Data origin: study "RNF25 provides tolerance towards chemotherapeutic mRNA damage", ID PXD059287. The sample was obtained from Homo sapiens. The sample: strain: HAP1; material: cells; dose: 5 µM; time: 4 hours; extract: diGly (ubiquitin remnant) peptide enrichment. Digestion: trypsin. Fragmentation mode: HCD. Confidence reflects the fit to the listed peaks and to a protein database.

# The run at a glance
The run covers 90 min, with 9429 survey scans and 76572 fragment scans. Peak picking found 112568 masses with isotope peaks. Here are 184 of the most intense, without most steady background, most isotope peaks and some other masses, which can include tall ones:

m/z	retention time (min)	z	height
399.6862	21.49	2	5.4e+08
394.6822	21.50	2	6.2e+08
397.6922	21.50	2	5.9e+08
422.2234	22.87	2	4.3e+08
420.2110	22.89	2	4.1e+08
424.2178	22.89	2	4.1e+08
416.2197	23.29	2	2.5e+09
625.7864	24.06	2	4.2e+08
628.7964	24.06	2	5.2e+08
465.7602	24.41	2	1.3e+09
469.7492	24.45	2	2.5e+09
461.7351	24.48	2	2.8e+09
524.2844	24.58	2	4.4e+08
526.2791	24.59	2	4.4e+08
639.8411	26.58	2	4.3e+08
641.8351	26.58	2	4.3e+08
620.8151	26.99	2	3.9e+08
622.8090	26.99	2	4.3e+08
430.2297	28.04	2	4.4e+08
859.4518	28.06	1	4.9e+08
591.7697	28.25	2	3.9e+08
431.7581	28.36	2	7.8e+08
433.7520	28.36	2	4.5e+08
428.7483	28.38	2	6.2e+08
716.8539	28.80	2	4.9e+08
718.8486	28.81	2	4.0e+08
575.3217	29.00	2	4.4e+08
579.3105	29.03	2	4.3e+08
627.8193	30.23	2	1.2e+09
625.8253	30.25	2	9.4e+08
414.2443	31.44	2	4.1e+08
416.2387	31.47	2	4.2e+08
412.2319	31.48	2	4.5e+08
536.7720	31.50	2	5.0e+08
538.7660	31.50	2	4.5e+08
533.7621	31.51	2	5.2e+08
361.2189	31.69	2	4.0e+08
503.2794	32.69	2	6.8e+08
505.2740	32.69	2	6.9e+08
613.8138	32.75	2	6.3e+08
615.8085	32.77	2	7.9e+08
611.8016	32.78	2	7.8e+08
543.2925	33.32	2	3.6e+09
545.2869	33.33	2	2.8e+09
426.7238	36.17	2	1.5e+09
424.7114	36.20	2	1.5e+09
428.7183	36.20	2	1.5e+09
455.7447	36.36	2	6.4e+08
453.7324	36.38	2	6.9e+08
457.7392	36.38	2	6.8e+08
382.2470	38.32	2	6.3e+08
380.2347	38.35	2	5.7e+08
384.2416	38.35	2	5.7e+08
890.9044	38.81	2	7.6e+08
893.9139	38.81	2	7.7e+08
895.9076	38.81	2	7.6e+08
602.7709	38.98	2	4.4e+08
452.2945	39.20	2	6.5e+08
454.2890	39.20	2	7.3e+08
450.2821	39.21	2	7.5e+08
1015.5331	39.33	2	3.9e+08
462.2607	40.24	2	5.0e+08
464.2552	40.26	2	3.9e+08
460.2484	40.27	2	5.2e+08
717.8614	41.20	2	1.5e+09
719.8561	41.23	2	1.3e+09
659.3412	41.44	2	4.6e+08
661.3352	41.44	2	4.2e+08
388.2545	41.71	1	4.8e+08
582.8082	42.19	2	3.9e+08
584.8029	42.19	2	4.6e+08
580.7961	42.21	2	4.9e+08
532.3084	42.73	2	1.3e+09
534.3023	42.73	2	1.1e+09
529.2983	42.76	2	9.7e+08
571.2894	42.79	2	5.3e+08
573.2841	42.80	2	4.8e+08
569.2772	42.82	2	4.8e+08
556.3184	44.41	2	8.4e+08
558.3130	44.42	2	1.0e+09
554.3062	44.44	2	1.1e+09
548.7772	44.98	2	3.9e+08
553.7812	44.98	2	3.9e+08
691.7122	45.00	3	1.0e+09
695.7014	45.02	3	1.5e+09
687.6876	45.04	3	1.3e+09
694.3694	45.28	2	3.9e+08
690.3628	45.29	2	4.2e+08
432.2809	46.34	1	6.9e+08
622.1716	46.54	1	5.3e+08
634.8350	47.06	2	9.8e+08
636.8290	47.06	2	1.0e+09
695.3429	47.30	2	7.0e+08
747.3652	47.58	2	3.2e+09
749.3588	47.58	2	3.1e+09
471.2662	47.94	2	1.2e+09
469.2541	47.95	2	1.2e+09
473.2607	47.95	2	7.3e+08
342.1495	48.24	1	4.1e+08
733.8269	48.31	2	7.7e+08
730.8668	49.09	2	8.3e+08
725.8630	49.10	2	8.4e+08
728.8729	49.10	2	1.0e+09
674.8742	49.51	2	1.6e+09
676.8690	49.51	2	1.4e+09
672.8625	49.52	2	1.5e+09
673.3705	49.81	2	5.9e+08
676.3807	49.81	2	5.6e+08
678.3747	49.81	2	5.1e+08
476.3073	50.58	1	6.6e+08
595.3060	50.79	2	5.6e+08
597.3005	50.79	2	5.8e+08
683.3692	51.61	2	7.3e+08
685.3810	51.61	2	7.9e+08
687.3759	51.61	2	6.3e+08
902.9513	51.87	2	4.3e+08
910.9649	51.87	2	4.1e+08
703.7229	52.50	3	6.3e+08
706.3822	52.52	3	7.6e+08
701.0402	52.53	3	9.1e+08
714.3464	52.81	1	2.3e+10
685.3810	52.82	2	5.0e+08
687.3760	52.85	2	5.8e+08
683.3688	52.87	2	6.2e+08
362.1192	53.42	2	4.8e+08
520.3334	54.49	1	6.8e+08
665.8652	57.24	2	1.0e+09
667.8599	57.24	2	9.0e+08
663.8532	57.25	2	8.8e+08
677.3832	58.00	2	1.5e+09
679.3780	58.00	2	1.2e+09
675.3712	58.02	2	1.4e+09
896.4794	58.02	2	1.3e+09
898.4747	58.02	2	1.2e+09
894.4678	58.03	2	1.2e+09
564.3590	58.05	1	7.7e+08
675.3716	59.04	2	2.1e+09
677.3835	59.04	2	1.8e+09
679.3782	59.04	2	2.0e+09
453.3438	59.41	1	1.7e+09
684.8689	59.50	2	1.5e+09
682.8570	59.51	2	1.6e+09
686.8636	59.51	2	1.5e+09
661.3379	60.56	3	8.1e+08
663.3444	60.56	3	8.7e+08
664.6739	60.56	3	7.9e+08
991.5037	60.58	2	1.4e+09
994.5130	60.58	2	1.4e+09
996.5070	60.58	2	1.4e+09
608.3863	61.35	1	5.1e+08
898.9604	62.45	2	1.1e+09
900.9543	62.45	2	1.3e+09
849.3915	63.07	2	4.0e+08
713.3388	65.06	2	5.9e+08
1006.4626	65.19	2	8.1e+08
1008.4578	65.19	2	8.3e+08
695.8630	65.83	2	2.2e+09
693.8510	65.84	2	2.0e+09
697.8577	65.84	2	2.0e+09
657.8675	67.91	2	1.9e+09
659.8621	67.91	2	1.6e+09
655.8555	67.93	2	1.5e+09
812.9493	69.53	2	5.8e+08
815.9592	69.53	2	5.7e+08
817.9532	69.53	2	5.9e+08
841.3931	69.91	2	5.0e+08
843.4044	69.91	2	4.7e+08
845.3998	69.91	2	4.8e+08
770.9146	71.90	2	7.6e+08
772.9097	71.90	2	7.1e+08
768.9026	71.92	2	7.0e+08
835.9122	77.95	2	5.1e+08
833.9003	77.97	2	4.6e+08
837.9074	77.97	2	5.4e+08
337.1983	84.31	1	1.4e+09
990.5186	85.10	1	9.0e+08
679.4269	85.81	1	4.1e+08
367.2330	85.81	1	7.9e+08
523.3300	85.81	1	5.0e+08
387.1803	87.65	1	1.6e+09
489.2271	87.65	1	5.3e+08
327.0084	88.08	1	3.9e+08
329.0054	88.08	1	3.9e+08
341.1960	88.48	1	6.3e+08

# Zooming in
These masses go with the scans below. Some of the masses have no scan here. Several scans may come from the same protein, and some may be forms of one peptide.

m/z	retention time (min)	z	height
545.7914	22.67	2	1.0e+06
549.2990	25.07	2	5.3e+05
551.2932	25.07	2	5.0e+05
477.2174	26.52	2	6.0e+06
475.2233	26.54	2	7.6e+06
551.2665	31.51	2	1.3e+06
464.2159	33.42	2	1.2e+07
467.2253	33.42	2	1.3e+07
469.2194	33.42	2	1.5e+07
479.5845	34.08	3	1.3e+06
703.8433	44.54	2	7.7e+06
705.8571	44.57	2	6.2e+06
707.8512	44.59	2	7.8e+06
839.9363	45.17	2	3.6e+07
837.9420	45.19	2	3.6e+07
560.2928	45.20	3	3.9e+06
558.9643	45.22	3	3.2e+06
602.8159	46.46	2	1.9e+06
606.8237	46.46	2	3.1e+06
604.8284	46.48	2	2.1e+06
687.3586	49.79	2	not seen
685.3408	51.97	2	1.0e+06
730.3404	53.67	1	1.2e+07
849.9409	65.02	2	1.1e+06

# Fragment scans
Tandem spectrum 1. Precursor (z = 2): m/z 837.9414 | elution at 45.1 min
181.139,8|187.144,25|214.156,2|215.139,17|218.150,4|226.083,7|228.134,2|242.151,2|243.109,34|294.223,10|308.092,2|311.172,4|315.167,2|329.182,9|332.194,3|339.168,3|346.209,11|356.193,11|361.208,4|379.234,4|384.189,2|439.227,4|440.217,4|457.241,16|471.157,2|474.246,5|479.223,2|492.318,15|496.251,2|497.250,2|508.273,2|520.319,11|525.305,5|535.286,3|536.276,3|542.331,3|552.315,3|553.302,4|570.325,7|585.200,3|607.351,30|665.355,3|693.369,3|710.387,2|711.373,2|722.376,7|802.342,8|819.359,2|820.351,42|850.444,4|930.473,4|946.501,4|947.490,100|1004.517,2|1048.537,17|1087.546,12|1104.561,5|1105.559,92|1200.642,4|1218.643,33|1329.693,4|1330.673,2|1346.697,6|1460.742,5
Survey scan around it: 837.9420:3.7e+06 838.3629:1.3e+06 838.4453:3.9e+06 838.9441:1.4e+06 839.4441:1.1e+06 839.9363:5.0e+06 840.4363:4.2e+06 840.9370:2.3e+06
Explained peaks: y8 = 947.49; y10 = 1105.56; int(NQ) = 243.11; y11 = 1218.64; y5 = 607.35; a2 = 187.14; y9 = 1048.54; b2 = 215.14; b4 = 457.24; y10-H2O = 1087.55; y4 = 520.32; int(LNQ) = 356.19; y2 = 294.22; b3 = 329.18; y1 = 181.14; y6 = 722.38; b5 = 570.33; y12 = 1346.70; y13 = 1460.74; y8^2+ = 474.25; b4-H2O = 439.23; b5-NH3 = 553.30; y11-H2O = 1200.64; y7 = 850.44; b3-H2O = 311.17; b4-NH3 = 440.22; b5-H2O = 552.32; a5 = 542.33; int(LN) = 228.13; b7-H2O = 710.39; b7-NH3 = 711.37; int(GTPQ) = 384.19; int(QL-CO) = 214.16; int(QL) = 242.15
ID: TLNQLGTPQDSPELR(+6), probability 0.99
From: Syntaxin-7 (STX7, O15400)

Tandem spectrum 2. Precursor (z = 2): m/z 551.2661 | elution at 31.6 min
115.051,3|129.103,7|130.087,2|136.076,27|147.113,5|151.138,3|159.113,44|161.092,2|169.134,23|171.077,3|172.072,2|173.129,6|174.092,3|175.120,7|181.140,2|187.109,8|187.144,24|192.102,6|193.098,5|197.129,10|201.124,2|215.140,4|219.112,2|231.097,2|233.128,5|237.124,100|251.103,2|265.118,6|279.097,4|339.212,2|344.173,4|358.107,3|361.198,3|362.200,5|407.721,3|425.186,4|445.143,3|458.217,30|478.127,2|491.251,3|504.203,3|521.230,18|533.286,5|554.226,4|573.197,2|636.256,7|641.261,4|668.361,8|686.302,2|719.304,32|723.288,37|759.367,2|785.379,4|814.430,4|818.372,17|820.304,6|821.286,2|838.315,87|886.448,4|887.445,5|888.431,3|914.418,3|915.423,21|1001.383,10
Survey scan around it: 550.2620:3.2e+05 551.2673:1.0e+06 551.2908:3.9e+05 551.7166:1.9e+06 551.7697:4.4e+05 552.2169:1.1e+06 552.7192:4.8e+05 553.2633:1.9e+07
Explained peaks: y4-H2O^2+ = 237.12; a2 = 159.11; y5 = 719.30; y7^2+ = 458.22; y7 = 915.42; y6 = 818.37; b2 = 187.11; y1-H2O = 129.10; y1 = 147.11; y3 = 362.20; int(PVC[+125.0477]E) = 554.23; int(PVC[+125.0477]) = 425.19; int(PVC[+125.0477]ES) = 641.26; y4 = 491.25; int(C[+125.0477]ES) = 445.14; y1-NH3 = 130.09; int(C[+125.0477]ESQ) = 573.20
ID: SVPVC[+125.0477]ESQK, probability 0.90
From: Chromosome alignment-maintaining phosphoprotein 1 (CHAMP1, Q96JM3)

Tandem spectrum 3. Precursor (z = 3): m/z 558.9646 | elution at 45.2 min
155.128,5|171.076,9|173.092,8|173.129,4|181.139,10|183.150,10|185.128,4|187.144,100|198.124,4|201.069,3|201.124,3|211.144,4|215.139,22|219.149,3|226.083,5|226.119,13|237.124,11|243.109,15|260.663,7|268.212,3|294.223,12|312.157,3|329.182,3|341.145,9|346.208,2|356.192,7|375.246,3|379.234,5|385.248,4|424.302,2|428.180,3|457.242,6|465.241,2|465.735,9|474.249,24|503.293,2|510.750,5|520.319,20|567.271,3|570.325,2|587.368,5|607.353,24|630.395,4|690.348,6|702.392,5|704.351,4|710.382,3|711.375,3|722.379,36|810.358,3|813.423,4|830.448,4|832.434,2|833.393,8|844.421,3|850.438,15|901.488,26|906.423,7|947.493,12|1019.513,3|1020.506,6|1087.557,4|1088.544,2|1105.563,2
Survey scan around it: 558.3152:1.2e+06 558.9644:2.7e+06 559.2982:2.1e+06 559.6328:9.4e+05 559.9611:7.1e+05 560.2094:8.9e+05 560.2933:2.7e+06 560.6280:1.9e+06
The same neutral mass as scan 1, at another charge and at about the same time. Shared peaks include that scan's y2, y4, y5, y6, y7, y8, y8^2+ and y10.
Explained peaks: a2 = 187.14; y6 = 722.38; y5 = 607.35; y8^2+ = 474.25; b2 = 215.14; y4 = 520.32; int(NQ) = 243.11; y7 = 850.44; int(PQ) = 226.12; y2 = 294.22; y8 = 947.49; y1 = 181.14; y8-NH3^2+ = 465.74; int(PQD) = 341.15; int(LNQ) = 356.19; y4^2+ = 260.66; b4 = 457.24; y10-H2O = 1087.56; int(PQ-CO) = 198.12; b7-NH3 = 711.38; b3-NH3 = 312.16; b3 = 329.18; b7-H2O = 710.38; int(PQDS) = 428.18; y4-NH3 = 503.29; y7-H2O = 832.43; y8-H2O^2+ = 465.24; b5 = 570.33; y10 = 1105.56
ID: TLNQLGTPQDSPELR(+6), probability 0.99
From: Syntaxin-7 (STX7, O15400)

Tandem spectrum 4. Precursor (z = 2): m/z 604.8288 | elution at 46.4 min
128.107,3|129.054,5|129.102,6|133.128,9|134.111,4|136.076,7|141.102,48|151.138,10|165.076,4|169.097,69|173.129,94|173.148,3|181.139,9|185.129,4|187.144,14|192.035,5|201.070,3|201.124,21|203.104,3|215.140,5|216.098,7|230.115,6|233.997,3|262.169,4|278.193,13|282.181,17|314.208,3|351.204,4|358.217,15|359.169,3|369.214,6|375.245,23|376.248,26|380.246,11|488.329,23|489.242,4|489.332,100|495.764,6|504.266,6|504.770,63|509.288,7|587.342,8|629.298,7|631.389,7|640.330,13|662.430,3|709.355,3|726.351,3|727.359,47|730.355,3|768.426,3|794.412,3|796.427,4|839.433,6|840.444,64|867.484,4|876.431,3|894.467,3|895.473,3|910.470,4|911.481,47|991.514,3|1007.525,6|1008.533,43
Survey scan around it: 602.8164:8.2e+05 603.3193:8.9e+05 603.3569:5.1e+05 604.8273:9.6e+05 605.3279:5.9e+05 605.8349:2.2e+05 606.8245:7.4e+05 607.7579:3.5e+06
Explained peaks: a2 = 173.13; int(PA) = 169.10; y7 = 840.44; y9^2+ = 504.77; int(PA-CO) = 141.10; y8 = 911.48; y6 = 727.36; y9 = 1008.53; b2 = 201.12; int(IPA) = 282.18; y5 = 640.33; y3 = 380.25; y1 = 151.14; y1-H2O = 133.13; int(PALSME) = 629.30; y4 = 509.29; b4 = 369.21; y9-H2O^2+ = 495.76; int(TQ) = 230.12; y2-NH3 = 262.17; b4-H2O = 351.20; y1-NH3 = 134.11; int(AL) = 185.13; y9-NH3 = 991.51; y6-H2O = 709.36
ID: SIPALSMETQK(+4), probability 0.99
From: Chromosome alignment-maintaining phosphoprotein 1 (CHAMP1, Q96JM3)

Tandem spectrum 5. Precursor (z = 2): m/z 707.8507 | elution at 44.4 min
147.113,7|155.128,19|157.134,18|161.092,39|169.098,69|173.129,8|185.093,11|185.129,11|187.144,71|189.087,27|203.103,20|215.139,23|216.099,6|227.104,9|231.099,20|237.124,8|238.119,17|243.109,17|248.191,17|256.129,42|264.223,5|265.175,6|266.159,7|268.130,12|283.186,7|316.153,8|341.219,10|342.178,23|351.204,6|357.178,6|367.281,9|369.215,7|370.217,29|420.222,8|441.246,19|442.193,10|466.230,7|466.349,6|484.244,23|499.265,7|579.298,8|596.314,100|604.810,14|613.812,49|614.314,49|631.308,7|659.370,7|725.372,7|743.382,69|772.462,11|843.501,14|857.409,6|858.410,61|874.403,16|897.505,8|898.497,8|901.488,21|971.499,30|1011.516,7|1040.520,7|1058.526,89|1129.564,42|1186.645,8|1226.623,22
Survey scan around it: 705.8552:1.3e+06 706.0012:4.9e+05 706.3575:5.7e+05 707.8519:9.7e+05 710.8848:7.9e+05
Explained peaks: y5 = 596.31; y9 = 1058.53; int(PA) = 169.10; y6 = 743.38; y7 = 858.41; y11^2+ M+1 = 614.31; y11^2+ = 613.81; int(SPA) = 256.13; y10 = 1129.56; a2 = 161.09; y8 = 971.50; y3 = 370.22; b2 = 189.09; int(PASLD) = 484.24; y11 = 1226.62; y1 = 155.13; int(SPA-H2O) = 238.12; y11-H2O^2+ = 604.81; b3-H2O = 268.13; int(SP) = 185.09; int(PESQ) = 442.19; int(PE) = 227.10; int(SLD) = 316.15; int(PASL) = 369.22; y2 = 283.19; y2-NH3 = 266.16; y4 = 499.27; y9-H2O = 1040.52; int(PASLDF) = 631.31; y6-H2O = 725.37; int(SQ) = 216.10; b4 = 357.18; y2-H2O = 265.18
ID: TSPASLDFPESQK(+8), probability 0.99
From: Chromosome alignment-maintaining phosphoprotein 1 (CHAMP1, Q96JM3)

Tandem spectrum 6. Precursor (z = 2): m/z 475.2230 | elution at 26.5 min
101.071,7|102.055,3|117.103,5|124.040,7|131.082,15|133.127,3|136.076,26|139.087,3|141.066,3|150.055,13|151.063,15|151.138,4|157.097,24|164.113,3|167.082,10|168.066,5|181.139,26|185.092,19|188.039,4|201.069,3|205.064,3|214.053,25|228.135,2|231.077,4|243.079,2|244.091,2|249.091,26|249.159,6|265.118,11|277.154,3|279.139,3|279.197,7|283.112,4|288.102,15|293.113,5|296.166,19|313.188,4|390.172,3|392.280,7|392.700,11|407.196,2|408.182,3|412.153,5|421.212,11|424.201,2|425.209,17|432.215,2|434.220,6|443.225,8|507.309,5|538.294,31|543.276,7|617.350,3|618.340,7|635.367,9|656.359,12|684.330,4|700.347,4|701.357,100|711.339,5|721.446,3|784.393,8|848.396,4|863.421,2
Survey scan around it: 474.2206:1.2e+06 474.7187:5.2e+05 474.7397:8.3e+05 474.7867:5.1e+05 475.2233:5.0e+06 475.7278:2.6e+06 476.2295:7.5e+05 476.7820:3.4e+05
Explained peaks: y5 = 701.36; y4 = 538.29; b2 = 249.09; Imm-Y = 136.08; y1 = 181.14; y2 = 296.17; b2-CH4SO = 185.09; y3 = 425.21; y6-CH4SO = 784.39; p-CH4SO^2+ = 443.23; int(YL-CO) = 249.16; b3 = 412.15; y5-NH3 = 684.33; b2-H2O = 231.08; y6 = 848.40; int(YL) = 277.15; y2-NH3 = 279.14; y1-NH3 = 164.11; Imm-E = 102.06; y3-NH3 = 408.18; y3-H2O = 407.20
ID: TM(ox)YLEDR(+6), probability 0.99
From: Ras-related protein Rab-6A (RAB6A, P20340) (or a close relative)

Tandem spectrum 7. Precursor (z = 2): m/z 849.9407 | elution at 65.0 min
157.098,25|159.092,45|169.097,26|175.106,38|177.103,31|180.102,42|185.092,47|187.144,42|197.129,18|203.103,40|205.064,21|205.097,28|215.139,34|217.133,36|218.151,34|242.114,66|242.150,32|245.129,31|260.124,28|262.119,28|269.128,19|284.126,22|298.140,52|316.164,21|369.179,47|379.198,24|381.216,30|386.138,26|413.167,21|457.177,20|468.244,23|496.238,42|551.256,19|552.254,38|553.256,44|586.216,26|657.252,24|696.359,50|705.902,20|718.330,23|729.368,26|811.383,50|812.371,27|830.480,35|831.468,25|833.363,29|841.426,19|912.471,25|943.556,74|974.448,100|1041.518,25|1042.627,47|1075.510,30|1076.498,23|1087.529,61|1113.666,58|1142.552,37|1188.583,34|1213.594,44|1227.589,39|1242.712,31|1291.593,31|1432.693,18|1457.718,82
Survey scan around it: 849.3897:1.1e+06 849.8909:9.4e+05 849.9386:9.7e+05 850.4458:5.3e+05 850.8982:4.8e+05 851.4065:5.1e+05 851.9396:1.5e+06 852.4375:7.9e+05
Explained peaks: y7 = 943.56; y9 = 1113.67; y8 = 1042.63; y6 = 830.48; y10 = 1242.71; b3 = 386.14; b5 = 586.22; b6 = 657.25; b4 = 457.18; y12^2+ = 705.90; p-NH3^2+ = 841.43
ID: (ac)-MDPAEAVLQEK(gg)ALK, probability 0.50; or (ac)-MDPAEAVLQEKALK(gg), probability 0.50
Localization is not certain.
From: F-box/WD repeat-containing protein 1A (BTRC, Q9Y297)
Probably mixed in: TTGFGM(ox)IYDSLDYAK [z=2] - b2 = 203.10; y2 = 218.15; b3 = 260.12; y3 = 381.22; y4 = 496.24; y6 = 696.36; y7 = 811.38; y8 = 974.45; y9 = 1087.53; y11 = 1291.59

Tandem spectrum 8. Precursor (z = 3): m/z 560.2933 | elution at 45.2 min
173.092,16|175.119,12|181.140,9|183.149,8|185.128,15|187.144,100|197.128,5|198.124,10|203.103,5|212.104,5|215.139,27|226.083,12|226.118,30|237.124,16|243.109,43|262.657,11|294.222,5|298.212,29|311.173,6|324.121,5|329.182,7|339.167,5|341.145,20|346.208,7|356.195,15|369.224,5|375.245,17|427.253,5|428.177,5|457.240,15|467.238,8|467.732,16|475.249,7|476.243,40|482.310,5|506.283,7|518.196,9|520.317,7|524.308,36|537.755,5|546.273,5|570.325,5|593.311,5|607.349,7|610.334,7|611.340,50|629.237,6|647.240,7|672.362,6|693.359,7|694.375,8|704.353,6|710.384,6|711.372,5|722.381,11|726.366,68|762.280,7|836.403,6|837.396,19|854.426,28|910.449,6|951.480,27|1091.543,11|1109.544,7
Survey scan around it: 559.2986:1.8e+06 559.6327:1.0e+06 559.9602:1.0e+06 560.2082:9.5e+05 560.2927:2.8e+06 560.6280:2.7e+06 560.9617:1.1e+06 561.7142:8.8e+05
Against scan 3, the neutral mass is about 3.99 Da heavier. Shared peaks include that scan's b2, b3, b4 and b5. Shifted by that mass, divided by the ion's charge: scan 3's y1 to 185.13, y2 to 298.21, y4 to 524.31, y4^2+ to 262.66, y5 to 611.34.
Explained peaks: a2 = 187.14; y6 = 726.37; y5 = 611.34; int(NQ) = 243.11; y8^2+ = 476.24; y4 = 524.31; int(PQ) = 226.12; y2 = 298.21; y7 = 854.43; b2 = 215.14; y8 = 951.48; int(PQD) = 341.15; y7-NH3 = 837.40; y8-NH3^2+ = 467.73; int(LNQ) = 356.20; b4 = 457.24; y1 = 185.13; y4^2+ = 262.66; y10-H2O = 1091.54; int(PQ-CO) = 198.12; y8-H2O^2+ = 467.24; y10 = 1109.54; b3 = 329.18; b3-H2O = 311.17; b7-H2O = 710.38; b2-H2O = 197.13; b5 = 570.33; int(PQDS) = 428.18; y10-H2O^2+ = 546.27; y3 = 427.25; b7-NH3 = 711.37
ID: TLNQLGTPQDSPELR(+10), probability 0.99
From: Syntaxin-7 (STX7, O15400)

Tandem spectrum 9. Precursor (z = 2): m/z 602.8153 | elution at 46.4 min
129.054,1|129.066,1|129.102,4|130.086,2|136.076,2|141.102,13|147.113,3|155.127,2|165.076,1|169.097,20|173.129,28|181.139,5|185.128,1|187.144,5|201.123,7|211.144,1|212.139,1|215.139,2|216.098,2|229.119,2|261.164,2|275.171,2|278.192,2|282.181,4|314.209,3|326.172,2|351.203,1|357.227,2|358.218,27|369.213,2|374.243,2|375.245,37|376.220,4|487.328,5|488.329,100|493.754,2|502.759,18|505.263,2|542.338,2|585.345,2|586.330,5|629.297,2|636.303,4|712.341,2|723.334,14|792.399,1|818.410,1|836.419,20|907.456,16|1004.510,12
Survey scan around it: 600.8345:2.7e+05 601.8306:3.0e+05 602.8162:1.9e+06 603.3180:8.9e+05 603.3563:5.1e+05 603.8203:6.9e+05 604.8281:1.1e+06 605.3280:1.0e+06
Relative to scan 4, this peptide measures about 4.03 Da lighter. Shared peaks include that scan's b2 and b4. Moved by the same mass: scan 4's y1 to 147.11, y3 to 376.22, y4 to 505.26, y5 to 636.30, y6 to 723.33.
Explained peaks: a2 = 173.13; y7 = 836.42; y9^2+ = 502.76; y8 = 907.46; y6 = 723.33; y9 = 1004.51; b2 = 201.12; int(IPA) = 282.18; y3 = 376.22; y5 = 636.30; y1-H2O = 129.10; y1 = 147.11; y4 = 505.26; b4 = 369.21; y9-H2O^2+ = 493.75; y1-NH3 = 130.09; int(PALSME) = 629.30; y2 = 275.17; y7-H2O = 818.41; b4-H2O = 351.20
ID: SIPALSMETQK, probability 0.99
From: Chromosome alignment-maintaining phosphoprotein 1 (CHAMP1, Q96JM3)

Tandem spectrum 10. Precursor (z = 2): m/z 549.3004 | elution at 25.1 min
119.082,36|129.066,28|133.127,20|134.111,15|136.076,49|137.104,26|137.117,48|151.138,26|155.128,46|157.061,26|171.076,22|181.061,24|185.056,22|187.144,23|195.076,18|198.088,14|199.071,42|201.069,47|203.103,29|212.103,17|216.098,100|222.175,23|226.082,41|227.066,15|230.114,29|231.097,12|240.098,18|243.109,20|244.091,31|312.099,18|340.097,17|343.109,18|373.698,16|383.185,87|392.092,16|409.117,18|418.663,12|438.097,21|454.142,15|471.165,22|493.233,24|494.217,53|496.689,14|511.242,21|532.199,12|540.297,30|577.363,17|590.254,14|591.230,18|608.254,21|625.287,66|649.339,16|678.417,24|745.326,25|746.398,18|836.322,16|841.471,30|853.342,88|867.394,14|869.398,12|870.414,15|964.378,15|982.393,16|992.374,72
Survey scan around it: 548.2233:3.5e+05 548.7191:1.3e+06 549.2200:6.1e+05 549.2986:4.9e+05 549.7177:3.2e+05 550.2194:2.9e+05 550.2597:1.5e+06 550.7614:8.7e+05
Explained peaks: Imm-Y = 136.08; p-H2O^2+ = 540.30; y7 = 841.47; y1 = 151.14; b6-H2O = 745.33; y6 = 678.42; y2 = 222.18; y1-H2O = 133.13; b2-NH3 = 240.10; y5 = 577.36; y1-NH3 = 134.11
ID: QQYTNQLAK(+4), probability 0.85; or other, probability 0.15
From: Syntaxin-7 (STX7, O15400)

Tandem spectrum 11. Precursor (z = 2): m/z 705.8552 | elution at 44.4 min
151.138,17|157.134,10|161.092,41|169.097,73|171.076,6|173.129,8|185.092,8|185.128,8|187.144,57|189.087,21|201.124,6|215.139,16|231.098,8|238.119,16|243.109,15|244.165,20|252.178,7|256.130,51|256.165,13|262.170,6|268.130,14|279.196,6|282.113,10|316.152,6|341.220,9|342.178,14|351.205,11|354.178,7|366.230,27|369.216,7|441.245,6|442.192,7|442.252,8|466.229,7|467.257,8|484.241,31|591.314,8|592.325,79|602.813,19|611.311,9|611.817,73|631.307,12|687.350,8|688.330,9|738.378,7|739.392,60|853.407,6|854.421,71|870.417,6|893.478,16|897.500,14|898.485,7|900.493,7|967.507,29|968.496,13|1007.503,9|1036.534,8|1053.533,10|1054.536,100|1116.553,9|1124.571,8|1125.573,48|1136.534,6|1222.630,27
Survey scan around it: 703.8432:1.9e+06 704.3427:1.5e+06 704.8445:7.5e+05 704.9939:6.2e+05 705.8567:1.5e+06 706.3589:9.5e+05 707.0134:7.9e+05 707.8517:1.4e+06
Against scan 5, the neutral mass is about 3.99 Da lighter. Shared peaks include that scan's b2. Shifted by that mass: that scan's y1 to 151.14, y2 to 279.20, y3 to 366.23, y5 to 592.33, y6 to 739.39.
Explained peaks: y9 = 1054.54; y5 = 592.33; int(PA) = 169.10; y11^2+ = 611.82; y7 = 854.42; y6 = 739.39; int(SPA) = 256.13; y10 = 1125.57; a2 = 161.09; int(PASLD) = 484.24; y8 = 967.51; y3 = 366.23; y11 = 1222.63; b2 = 189.09; y11-H2O^2+ = 602.81; y1 = 151.14; int(SPA-H2O) = 238.12; b3-H2O = 268.13; int(PASLDF) = 631.31; int(SP) = 185.09; int(SL-CO) = 173.13; y9-H2O = 1036.53; int(PASL) = 369.22; int(PESQ) = 442.19; int(SLD) = 316.15; y2-NH3 = 262.17; b2-H2O = 171.08; y2 = 279.20; int(SL) = 201.12
ID: TSPASLDFPESQK(+4), probability 0.99
From: Chromosome alignment-maintaining phosphoprotein 1 (CHAMP1, Q96JM3)

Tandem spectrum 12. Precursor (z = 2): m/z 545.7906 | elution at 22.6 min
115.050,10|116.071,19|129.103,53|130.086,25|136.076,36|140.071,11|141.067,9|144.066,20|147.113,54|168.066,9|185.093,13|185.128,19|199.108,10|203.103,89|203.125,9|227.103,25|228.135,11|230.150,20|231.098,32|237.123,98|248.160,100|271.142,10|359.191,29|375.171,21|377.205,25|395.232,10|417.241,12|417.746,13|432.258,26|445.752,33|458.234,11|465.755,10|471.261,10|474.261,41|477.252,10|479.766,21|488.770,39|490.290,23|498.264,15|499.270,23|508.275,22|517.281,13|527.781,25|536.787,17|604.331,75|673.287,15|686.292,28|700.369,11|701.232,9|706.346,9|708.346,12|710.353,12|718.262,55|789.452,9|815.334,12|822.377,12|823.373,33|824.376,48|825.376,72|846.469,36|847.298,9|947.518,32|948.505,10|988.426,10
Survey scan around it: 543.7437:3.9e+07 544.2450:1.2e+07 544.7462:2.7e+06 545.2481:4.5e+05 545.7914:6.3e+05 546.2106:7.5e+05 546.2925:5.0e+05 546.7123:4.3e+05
Explained peaks: y2 = 248.16; y5 = 604.33; y1 = 147.11; y1-H2O = 129.10; y7^2+ = 474.26; y6 = 846.47; y7 = 947.52; y3-H2O = 359.19; y1-NH3 = 130.09; y3 = 377.21; b2-H2O = 227.10; y4 = 490.29; b1 = 144.07; y2-H2O = 230.15; a1 = 116.07; p-H2O^2+ = 536.79; int(TK(gg)N) = 458.23
ID: (ac)-TTK(gg)NLETK, probability 0.99
From: Golgin-45 (BLZF1, Q9H2G9)

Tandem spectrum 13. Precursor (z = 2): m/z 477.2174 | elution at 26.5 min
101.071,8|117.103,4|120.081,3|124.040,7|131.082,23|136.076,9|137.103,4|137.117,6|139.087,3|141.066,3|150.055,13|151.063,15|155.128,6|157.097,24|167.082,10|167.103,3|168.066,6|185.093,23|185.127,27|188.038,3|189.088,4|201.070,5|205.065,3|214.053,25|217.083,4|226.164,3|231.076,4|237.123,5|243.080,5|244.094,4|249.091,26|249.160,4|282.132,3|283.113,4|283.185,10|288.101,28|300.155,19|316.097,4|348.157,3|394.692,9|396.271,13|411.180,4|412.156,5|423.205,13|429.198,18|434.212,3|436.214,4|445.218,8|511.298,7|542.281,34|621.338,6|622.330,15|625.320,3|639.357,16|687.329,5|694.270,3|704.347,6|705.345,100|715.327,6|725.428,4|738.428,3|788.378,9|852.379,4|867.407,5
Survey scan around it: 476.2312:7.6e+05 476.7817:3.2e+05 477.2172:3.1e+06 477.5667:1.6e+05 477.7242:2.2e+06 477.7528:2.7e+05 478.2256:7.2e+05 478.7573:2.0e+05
Compared with scan 6, this peptide measures about 3.99 Da heavier. The peaks in common include that scan's b2 and b3. Moved by the same mass: that scan's y1 to 185.13, y2 to 300.16, y3 to 429.20, y4 to 542.28, y5 to 705.35.
Explained peaks: y5 = 705.35; y4 = 542.28; y1 = 185.13; b2 = 249.09; b2-CH4SO = 185.09; y2 = 300.16; y3 = 429.20; Imm-Y = 136.08; y6-CH4SO = 788.38; p-CH4SO^2+ = 445.22; b3 = 412.16; y5-H2O = 687.33; y6 = 852.38; b3-CH4SO = 348.16
ID: TM(ox)YLEDR(+10), probability 0.99
From: Ras-related protein Rab-6A (RAB6A, P20340) (or a close relative)

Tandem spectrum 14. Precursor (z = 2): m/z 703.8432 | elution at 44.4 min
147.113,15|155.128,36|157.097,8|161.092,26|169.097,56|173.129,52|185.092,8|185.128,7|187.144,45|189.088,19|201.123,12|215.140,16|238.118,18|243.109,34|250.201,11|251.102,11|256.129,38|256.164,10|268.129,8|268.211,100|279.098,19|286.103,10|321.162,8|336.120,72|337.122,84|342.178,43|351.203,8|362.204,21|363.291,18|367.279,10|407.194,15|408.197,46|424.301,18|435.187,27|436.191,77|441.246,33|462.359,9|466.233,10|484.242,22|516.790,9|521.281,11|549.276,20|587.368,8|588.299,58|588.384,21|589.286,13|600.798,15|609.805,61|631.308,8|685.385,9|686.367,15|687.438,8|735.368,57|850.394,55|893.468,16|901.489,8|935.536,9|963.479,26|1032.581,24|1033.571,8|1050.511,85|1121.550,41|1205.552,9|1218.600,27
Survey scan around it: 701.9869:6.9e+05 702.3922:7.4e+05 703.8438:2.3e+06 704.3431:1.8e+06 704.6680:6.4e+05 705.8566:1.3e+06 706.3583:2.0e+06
Compared with scan 11, this peptide measures about 4.02 Da lighter. The peaks in common include that scan's b2. Moved by the same mass: scan 11's y1 to 147.11, y3 to 362.20, y5 to 588.30, y6 to 735.37, y7 to 850.39.
Explained peaks: y9 = 1050.51; y11^2+ = 609.81; y5 = 588.30; y6 = 735.37; y7 = 850.39; y10 = 1121.55; int(SPA) = 256.13; y11 = 1218.60; y8 = 963.48; a2 = 161.09; int(PASLD) = 484.24; y3 = 362.20; b2 = 189.09; int(SPA-H2O) = 238.12; y1 = 147.11; y11-H2O^2+ = 600.80; int(PASLDF) = 631.31; b3-H2O = 268.13
ID: TSPASLDFPESQK, probability 0.99
From: Chromosome alignment-maintaining phosphoprotein 1 (CHAMP1, Q96JM3)

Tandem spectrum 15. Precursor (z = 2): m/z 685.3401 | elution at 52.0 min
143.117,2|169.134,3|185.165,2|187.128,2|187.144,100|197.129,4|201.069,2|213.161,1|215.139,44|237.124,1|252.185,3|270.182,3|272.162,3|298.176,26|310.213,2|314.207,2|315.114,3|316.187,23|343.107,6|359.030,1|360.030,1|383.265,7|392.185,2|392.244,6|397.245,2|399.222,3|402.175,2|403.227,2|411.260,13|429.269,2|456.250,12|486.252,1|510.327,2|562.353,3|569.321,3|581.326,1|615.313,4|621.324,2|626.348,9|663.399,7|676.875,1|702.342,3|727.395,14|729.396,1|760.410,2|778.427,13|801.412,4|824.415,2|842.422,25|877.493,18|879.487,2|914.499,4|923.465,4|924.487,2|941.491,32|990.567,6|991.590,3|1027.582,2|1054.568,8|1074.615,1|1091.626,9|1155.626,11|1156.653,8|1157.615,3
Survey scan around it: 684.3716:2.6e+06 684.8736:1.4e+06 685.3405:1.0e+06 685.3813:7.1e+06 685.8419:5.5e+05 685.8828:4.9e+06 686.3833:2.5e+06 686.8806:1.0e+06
Explained peaks: b2 = 343.11; y9 = 801.41; y10 = 914.50; y7 = 615.31; y8 = 702.34; a2 = 315.11; y5 = 403.23; y11 = 1027.58
ID: NC[+125.0477]IIVSPDAGGAK, probability 0.90
From: Ribose-phosphate pyrophosphokinase 2 (PRPS2, P11908) (or a close relative)

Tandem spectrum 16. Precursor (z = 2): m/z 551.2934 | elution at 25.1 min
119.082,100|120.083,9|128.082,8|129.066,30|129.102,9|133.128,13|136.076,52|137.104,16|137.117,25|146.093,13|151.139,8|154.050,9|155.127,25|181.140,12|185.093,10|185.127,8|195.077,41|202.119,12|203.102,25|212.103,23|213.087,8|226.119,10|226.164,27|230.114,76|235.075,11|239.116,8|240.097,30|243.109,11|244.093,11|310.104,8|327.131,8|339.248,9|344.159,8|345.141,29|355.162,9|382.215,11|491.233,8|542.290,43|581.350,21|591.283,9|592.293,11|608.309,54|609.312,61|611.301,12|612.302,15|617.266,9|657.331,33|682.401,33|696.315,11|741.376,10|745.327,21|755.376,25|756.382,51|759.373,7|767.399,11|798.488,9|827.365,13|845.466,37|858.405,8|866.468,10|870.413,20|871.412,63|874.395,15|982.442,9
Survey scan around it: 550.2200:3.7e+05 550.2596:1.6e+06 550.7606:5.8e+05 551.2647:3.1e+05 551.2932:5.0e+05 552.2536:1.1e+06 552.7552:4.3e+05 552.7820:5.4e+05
Compared with scan 10, this peptide measures about 3.99 Da heavier. Moved by the same mass: scan 10's y1 to 155.13, y2 to 226.16, y5 to 581.35, y6 to 682.40, y7 to 845.47.
Explained peaks: Imm-Y = 136.08; p-H2O^2+ = 542.29; y7 = 845.47; y6 = 682.40; b2-NH3 = 240.10; y2 = 226.16; y1-H2O = 137.12; y1 = 155.13; y5 = 581.35; b6-H2O = 745.33; y3 = 339.25; b5-H2O = 617.27; b7-H2O = 858.41; b2-H2O = 239.12; int(TNQ) = 344.16
ID: QQYTNQLAK(+8), probability 0.99
From: Syntaxin-7 (STX7, O15400)

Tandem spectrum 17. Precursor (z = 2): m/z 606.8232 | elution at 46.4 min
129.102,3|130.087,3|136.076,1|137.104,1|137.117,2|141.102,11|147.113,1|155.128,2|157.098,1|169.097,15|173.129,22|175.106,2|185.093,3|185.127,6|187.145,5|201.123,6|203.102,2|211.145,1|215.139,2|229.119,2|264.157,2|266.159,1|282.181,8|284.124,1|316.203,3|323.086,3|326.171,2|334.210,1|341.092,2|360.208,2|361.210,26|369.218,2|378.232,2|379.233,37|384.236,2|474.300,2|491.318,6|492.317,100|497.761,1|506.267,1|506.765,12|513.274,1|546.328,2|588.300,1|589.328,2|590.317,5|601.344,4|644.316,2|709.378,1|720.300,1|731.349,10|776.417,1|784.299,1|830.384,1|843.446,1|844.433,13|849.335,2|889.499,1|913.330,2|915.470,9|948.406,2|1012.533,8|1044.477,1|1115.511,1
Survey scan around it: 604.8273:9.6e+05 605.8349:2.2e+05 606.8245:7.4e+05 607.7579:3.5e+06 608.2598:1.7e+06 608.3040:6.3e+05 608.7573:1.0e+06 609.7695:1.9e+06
Compared with scan 9, the neutral mass is about 8.02 Da heavier. The peaks in common include scan 9's b2 and b4. Shifted by that mass: scan 9's y1 to 155.13, y3 to 384.24, y4 to 513.27, y5 to 644.32, y6 to 731.35.
Explained peaks: a2 = 173.13; y7 = 844.43; y9^2+ = 506.77; y6 = 731.35; y8 = 915.47; int(IPA) = 282.18; b2 = 201.12; y5 = 644.32; y1 = 155.13; y3 = 384.24; b4 = 369.22; y1-H2O = 137.12; y4 = 513.27; y2-NH3 = 266.16; y9-H2O^2+ = 497.76
ID: SIPALSMETQK(+8), probability 0.99
From: Chromosome alignment-maintaining phosphoprotein 1 (CHAMP1, Q96JM3)

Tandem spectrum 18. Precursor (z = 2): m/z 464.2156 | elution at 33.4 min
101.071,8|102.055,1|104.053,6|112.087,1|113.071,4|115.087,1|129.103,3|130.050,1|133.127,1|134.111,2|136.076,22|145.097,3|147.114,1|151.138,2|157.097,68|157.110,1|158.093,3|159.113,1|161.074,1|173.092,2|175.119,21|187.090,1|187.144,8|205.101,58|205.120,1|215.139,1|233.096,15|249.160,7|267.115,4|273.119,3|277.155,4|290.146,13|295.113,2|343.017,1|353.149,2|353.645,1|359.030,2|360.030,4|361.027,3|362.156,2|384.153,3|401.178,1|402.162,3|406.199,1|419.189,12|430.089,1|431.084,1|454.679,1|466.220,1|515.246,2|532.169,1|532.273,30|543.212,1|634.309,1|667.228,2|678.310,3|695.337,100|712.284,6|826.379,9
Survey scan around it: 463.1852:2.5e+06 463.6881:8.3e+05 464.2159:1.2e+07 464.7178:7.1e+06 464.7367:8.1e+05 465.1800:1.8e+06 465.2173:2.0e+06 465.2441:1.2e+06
Explained peaks: y5 = 695.34; a2 = 205.10; y4 = 532.27; Imm-Y = 136.08; y1 = 175.12; b2 = 233.10; y2 = 290.15; y3 = 419.19; y6 = 826.38; int(YL-CO) = 249.16; Imm-M = 104.05; int(YL) = 277.16; int(MY-CO) = 267.12; y1-NH3 = 158.09; y5-NH3 = 678.31; y3-NH3 = 402.16; y2-NH3 = 273.12; y4-NH3 = 515.25; int(MY) = 295.11; int(YLE) = 406.20; y1-H2O = 157.11; Imm-R-NH3 = 112.09; Imm-E = 102.06; y3-H2O = 401.18
ID: TMYLEDR, probability 0.99
From: Ras-related protein Rab-6A (RAB6A, P20340) (or a close relative)

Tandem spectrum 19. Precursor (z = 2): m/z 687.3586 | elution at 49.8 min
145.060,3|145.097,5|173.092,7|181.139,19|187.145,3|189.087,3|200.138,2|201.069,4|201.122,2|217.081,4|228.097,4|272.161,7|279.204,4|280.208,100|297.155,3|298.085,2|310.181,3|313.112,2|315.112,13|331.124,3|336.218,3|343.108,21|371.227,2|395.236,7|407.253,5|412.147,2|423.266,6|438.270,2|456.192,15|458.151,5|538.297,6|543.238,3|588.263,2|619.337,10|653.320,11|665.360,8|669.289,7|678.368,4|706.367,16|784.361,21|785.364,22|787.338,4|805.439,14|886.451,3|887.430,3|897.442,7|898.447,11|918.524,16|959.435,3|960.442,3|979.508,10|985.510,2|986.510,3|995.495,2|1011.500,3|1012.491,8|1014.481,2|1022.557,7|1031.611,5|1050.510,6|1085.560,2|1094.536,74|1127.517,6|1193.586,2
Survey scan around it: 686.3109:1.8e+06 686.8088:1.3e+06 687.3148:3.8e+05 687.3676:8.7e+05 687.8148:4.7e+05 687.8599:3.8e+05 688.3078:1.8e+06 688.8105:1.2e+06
Relative to scan 15, this peptide measures about 4.04 Da heavier. The peaks in common include scan 15's b2. Shifted by that mass: scan 15's y7 to 619.34, y8 to 706.37, y9 to 805.44, y10 to 918.52, y11 to 1031.61.
Explained peaks: b2 = 343.11; y10 = 918.52; y8 = 706.37; b3 = 456.19; y9 = 805.44; a2 = 315.11; y7 = 619.34; y11 = 1031.61; y5 = 407.25; y4 = 336.22
ID: NC[+125.0477]IIVSPDAGGAK[+4.0251], probability 0.85; or other, probability 0.15
From: Ribose-phosphate pyrophosphokinase 2 (PRPS2, P11908) (or a close relative)

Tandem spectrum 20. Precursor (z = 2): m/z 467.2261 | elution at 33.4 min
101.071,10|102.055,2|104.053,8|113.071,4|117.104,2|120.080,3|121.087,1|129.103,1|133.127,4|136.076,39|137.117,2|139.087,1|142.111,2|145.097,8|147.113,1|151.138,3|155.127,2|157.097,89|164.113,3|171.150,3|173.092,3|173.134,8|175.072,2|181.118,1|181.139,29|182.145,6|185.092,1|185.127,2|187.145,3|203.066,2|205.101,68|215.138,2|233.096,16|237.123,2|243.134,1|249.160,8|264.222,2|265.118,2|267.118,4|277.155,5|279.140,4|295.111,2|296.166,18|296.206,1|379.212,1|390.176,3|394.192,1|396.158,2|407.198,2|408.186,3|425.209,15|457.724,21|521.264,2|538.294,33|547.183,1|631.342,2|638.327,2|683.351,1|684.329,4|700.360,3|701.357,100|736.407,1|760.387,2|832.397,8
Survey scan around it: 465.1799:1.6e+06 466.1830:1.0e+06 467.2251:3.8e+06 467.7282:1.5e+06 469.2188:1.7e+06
Against scan 18, the neutral mass is about 6.02 Da heavier. The peaks in common include scan 18's b2. Moved by the same mass: scan 18's y1 to 181.14, y2 to 296.17, y3 to 425.21, y4 to 538.29, y5 to 701.36.
Explained peaks: y5 = 701.36; a2 = 205.10; Imm-Y = 136.08; y4 = 538.29; y1 = 181.14; y2 = 296.17; b2 = 233.10; y3 = 425.21; Imm-M = 104.05; int(YL-CO) = 249.16; y6 = 832.40; int(YL) = 277.16; int(MY-CO) = 267.12; y5-NH3 = 684.33; y2-NH3 = 279.14; y1-NH3 = 164.11; y3-NH3 = 408.19; y3-H2O = 407.20; y4-NH3 = 521.26; Imm-E = 102.06; int(MY) = 295.11; int(LE-CO) = 215.14; b3 = 396.16; y5-H2O = 683.35; int(LE) = 243.13
ID: TMYLEDR(+6), probability 0.99
From: Ras-related protein Rab-6A (RAB6A, P20340) (or a close relative)

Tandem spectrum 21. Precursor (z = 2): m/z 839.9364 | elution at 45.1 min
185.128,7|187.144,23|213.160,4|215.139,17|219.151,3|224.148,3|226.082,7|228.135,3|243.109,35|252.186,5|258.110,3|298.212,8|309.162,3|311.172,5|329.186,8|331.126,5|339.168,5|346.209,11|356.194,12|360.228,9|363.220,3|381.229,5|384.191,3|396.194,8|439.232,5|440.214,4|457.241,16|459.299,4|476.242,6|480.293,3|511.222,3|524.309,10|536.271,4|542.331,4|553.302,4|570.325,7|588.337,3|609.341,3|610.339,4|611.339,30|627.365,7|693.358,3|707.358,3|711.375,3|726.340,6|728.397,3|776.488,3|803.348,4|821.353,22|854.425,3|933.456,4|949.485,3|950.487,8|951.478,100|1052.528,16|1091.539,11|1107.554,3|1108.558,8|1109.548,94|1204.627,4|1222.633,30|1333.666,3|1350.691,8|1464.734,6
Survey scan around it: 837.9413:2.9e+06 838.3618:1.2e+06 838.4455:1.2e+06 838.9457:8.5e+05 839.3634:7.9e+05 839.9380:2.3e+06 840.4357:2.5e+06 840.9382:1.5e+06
The same neutral mass as scan 8, in a different charge state and at about the same time. The peaks in common include that scan's y1, y2, y4, y5, y7, y8, y8^2+ and y10.
Explained peaks: y8 = 951.48; y10 = 1109.55; int(NQ) = 243.11; y5 = 611.34; y11 = 1222.63; a2 = 187.14; b2 = 215.14; y9 = 1052.53; b4 = 457.24; int(LNQ) = 356.19; y10-H2O = 1091.54; y4 = 524.31; b3 = 329.19; y12 = 1350.69; y2 = 298.21; b5 = 570.33; y1 = 185.13; y13 = 1464.73; y8^2+ = 476.24; int(QDS) = 331.13; b4-H2O = 439.23; b3-H2O = 311.17; y11-H2O = 1204.63; b4-NH3 = 440.21; a5 = 542.33; b5-NH3 = 553.30; y12-NH3 = 1333.67; y7 = 854.43; b7-NH3 = 711.38; int(GTPQ) = 384.19; b7 = 728.40; int(LN) = 228.14; b6-H2O = 609.34
ID: TLNQLGTPQDSPELR(+10), probability 0.99
From: Syntaxin-7 (STX7, O15400)

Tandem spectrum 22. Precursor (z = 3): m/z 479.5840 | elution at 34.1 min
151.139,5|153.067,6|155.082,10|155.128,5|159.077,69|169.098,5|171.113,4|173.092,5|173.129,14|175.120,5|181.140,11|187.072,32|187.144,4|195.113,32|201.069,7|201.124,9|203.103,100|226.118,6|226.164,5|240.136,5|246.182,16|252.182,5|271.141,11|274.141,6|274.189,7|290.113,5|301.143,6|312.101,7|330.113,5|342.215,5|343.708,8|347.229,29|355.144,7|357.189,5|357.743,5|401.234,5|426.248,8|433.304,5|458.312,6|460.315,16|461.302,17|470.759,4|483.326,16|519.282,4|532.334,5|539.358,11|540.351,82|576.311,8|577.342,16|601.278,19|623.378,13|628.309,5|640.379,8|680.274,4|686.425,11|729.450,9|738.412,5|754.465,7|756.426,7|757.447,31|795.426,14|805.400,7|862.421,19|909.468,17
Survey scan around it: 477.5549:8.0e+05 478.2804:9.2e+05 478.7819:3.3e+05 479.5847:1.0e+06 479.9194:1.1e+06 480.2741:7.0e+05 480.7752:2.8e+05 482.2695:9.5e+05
Explained peaks: a2 = 159.08; b2 = 187.07; y3 = 347.23; y8 = 909.47; y4 = 460.32; y2 = 246.18; y7 = 795.43; y5 = 623.38; y9^2+ = 576.31; y6 = 738.41
ID: DAVK(gg)NGDYITVK, probability 0.99
From: M-phase phosphoprotein 8 (MPHOSPH8, Q99549)

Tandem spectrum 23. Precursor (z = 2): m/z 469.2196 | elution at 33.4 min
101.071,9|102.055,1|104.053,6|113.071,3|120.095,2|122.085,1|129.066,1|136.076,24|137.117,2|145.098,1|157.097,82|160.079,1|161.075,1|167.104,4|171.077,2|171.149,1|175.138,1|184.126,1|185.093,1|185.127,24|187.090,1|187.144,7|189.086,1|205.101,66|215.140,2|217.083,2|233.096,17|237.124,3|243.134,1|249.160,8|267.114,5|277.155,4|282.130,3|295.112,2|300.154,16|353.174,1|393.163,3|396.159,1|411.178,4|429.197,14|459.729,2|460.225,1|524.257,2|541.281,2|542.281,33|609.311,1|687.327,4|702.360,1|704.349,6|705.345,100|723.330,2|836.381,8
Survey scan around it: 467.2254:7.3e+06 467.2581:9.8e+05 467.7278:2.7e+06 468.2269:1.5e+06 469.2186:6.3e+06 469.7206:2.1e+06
Relative to scan 18, the neutral mass is about 10.01 Da heavier. Shared peaks include that scan's b2. Moved by the same mass: that scan's y1 to 185.13, y2 to 300.15, y3 to 429.20, y4 to 542.28, y5 to 705.35.
Explained peaks: y5 = 705.35; a2 = 205.10; y4 = 542.28; Imm-Y = 136.08; y1 = 185.13; b2 = 233.10; y2 = 300.15; y3 = 429.20; int(YL-CO) = 249.16; y6 = 836.38; Imm-M = 104.05; int(MY-CO) = 267.11; int(YL) = 277.16; int(LE-CO) = 215.14; int(MY) = 295.11; Imm-E = 102.06; int(LE) = 243.13; y5^2+ = 353.17; b3 = 396.16
ID: TMYLEDR(+10), probability 0.99
From: Ras-related protein Rab-6A (RAB6A, P20340) (or a close relative)

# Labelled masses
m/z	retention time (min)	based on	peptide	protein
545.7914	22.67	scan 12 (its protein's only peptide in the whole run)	(ac)-TTK(gg)NLETK	BLZF1 (rests on one peptide)
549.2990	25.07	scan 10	QQYTNQLAK(+4)	STX7
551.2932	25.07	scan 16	QQYTNQLAK(+8)	STX7
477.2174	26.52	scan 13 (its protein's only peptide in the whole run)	TM(ox)YLEDR(+10)	RAB6A (or a close relative) (rests on one peptide)
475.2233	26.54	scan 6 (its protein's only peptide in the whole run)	TM(ox)YLEDR(+6)	RAB6A (or a close relative) (rests on one peptide)
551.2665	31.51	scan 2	SVPVC[+125.0477]ESQK	CHAMP1
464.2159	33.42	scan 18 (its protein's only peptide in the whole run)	TMYLEDR	RAB6A (or a close relative) (rests on one peptide)
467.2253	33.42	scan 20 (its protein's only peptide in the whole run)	TMYLEDR(+6)	RAB6A (or a close relative) (rests on one peptide)
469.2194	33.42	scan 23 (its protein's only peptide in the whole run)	TMYLEDR(+10)	RAB6A (or a close relative) (rests on one peptide)
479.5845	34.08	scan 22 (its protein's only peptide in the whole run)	DAVK(gg)NGDYITVK	MPHOSPH8 (rests on one peptide)
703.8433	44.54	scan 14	TSPASLDFPESQK	CHAMP1
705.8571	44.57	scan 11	TSPASLDFPESQK(+4)	CHAMP1
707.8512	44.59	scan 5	TSPASLDFPESQK(+8)	CHAMP1
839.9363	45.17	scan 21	TLNQLGTPQDSPELR(+10)	STX7
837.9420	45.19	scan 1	TLNQLGTPQDSPELR(+6)	STX7
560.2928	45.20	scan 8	TLNQLGTPQDSPELR(+10)	STX7
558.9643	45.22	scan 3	TLNQLGTPQDSPELR(+6)	STX7
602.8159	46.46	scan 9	SIPALSMETQK	CHAMP1
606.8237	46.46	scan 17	SIPALSMETQK(+8)	CHAMP1
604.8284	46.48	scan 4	SIPALSMETQK(+4)	CHAMP1
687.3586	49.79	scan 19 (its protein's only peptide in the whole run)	NC[+125.0477]IIVSPDAGGAK[+4.0251]	PRPS2 (or a close relative) (rests on one peptide)
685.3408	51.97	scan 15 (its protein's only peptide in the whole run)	NC[+125.0477]IIVSPDAGGAK	PRPS2 (or a close relative) (rests on one peptide)
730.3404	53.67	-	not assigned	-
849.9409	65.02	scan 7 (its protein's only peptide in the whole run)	(ac)-MDPAEAVLQEK(gg)ALK (site uncertain)	BTRC (rests on one peptide)

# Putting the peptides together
- Scans 1, 3, 8, 10, 16 and 21: 2 peptides of Syntaxin-7 (STX7, O15400). These scans cover residues 35-49 and 56-64 of its 261 residues.
- Scans 2, 4, 5, 9, 11, 14 and 17: 3 peptides of Chromosome alignment-maintaining phosphoprotein 1 (CHAMP1, Q96JM3). These scans cover residues 126-136, 190-198 and 458-470 of its 812 residues.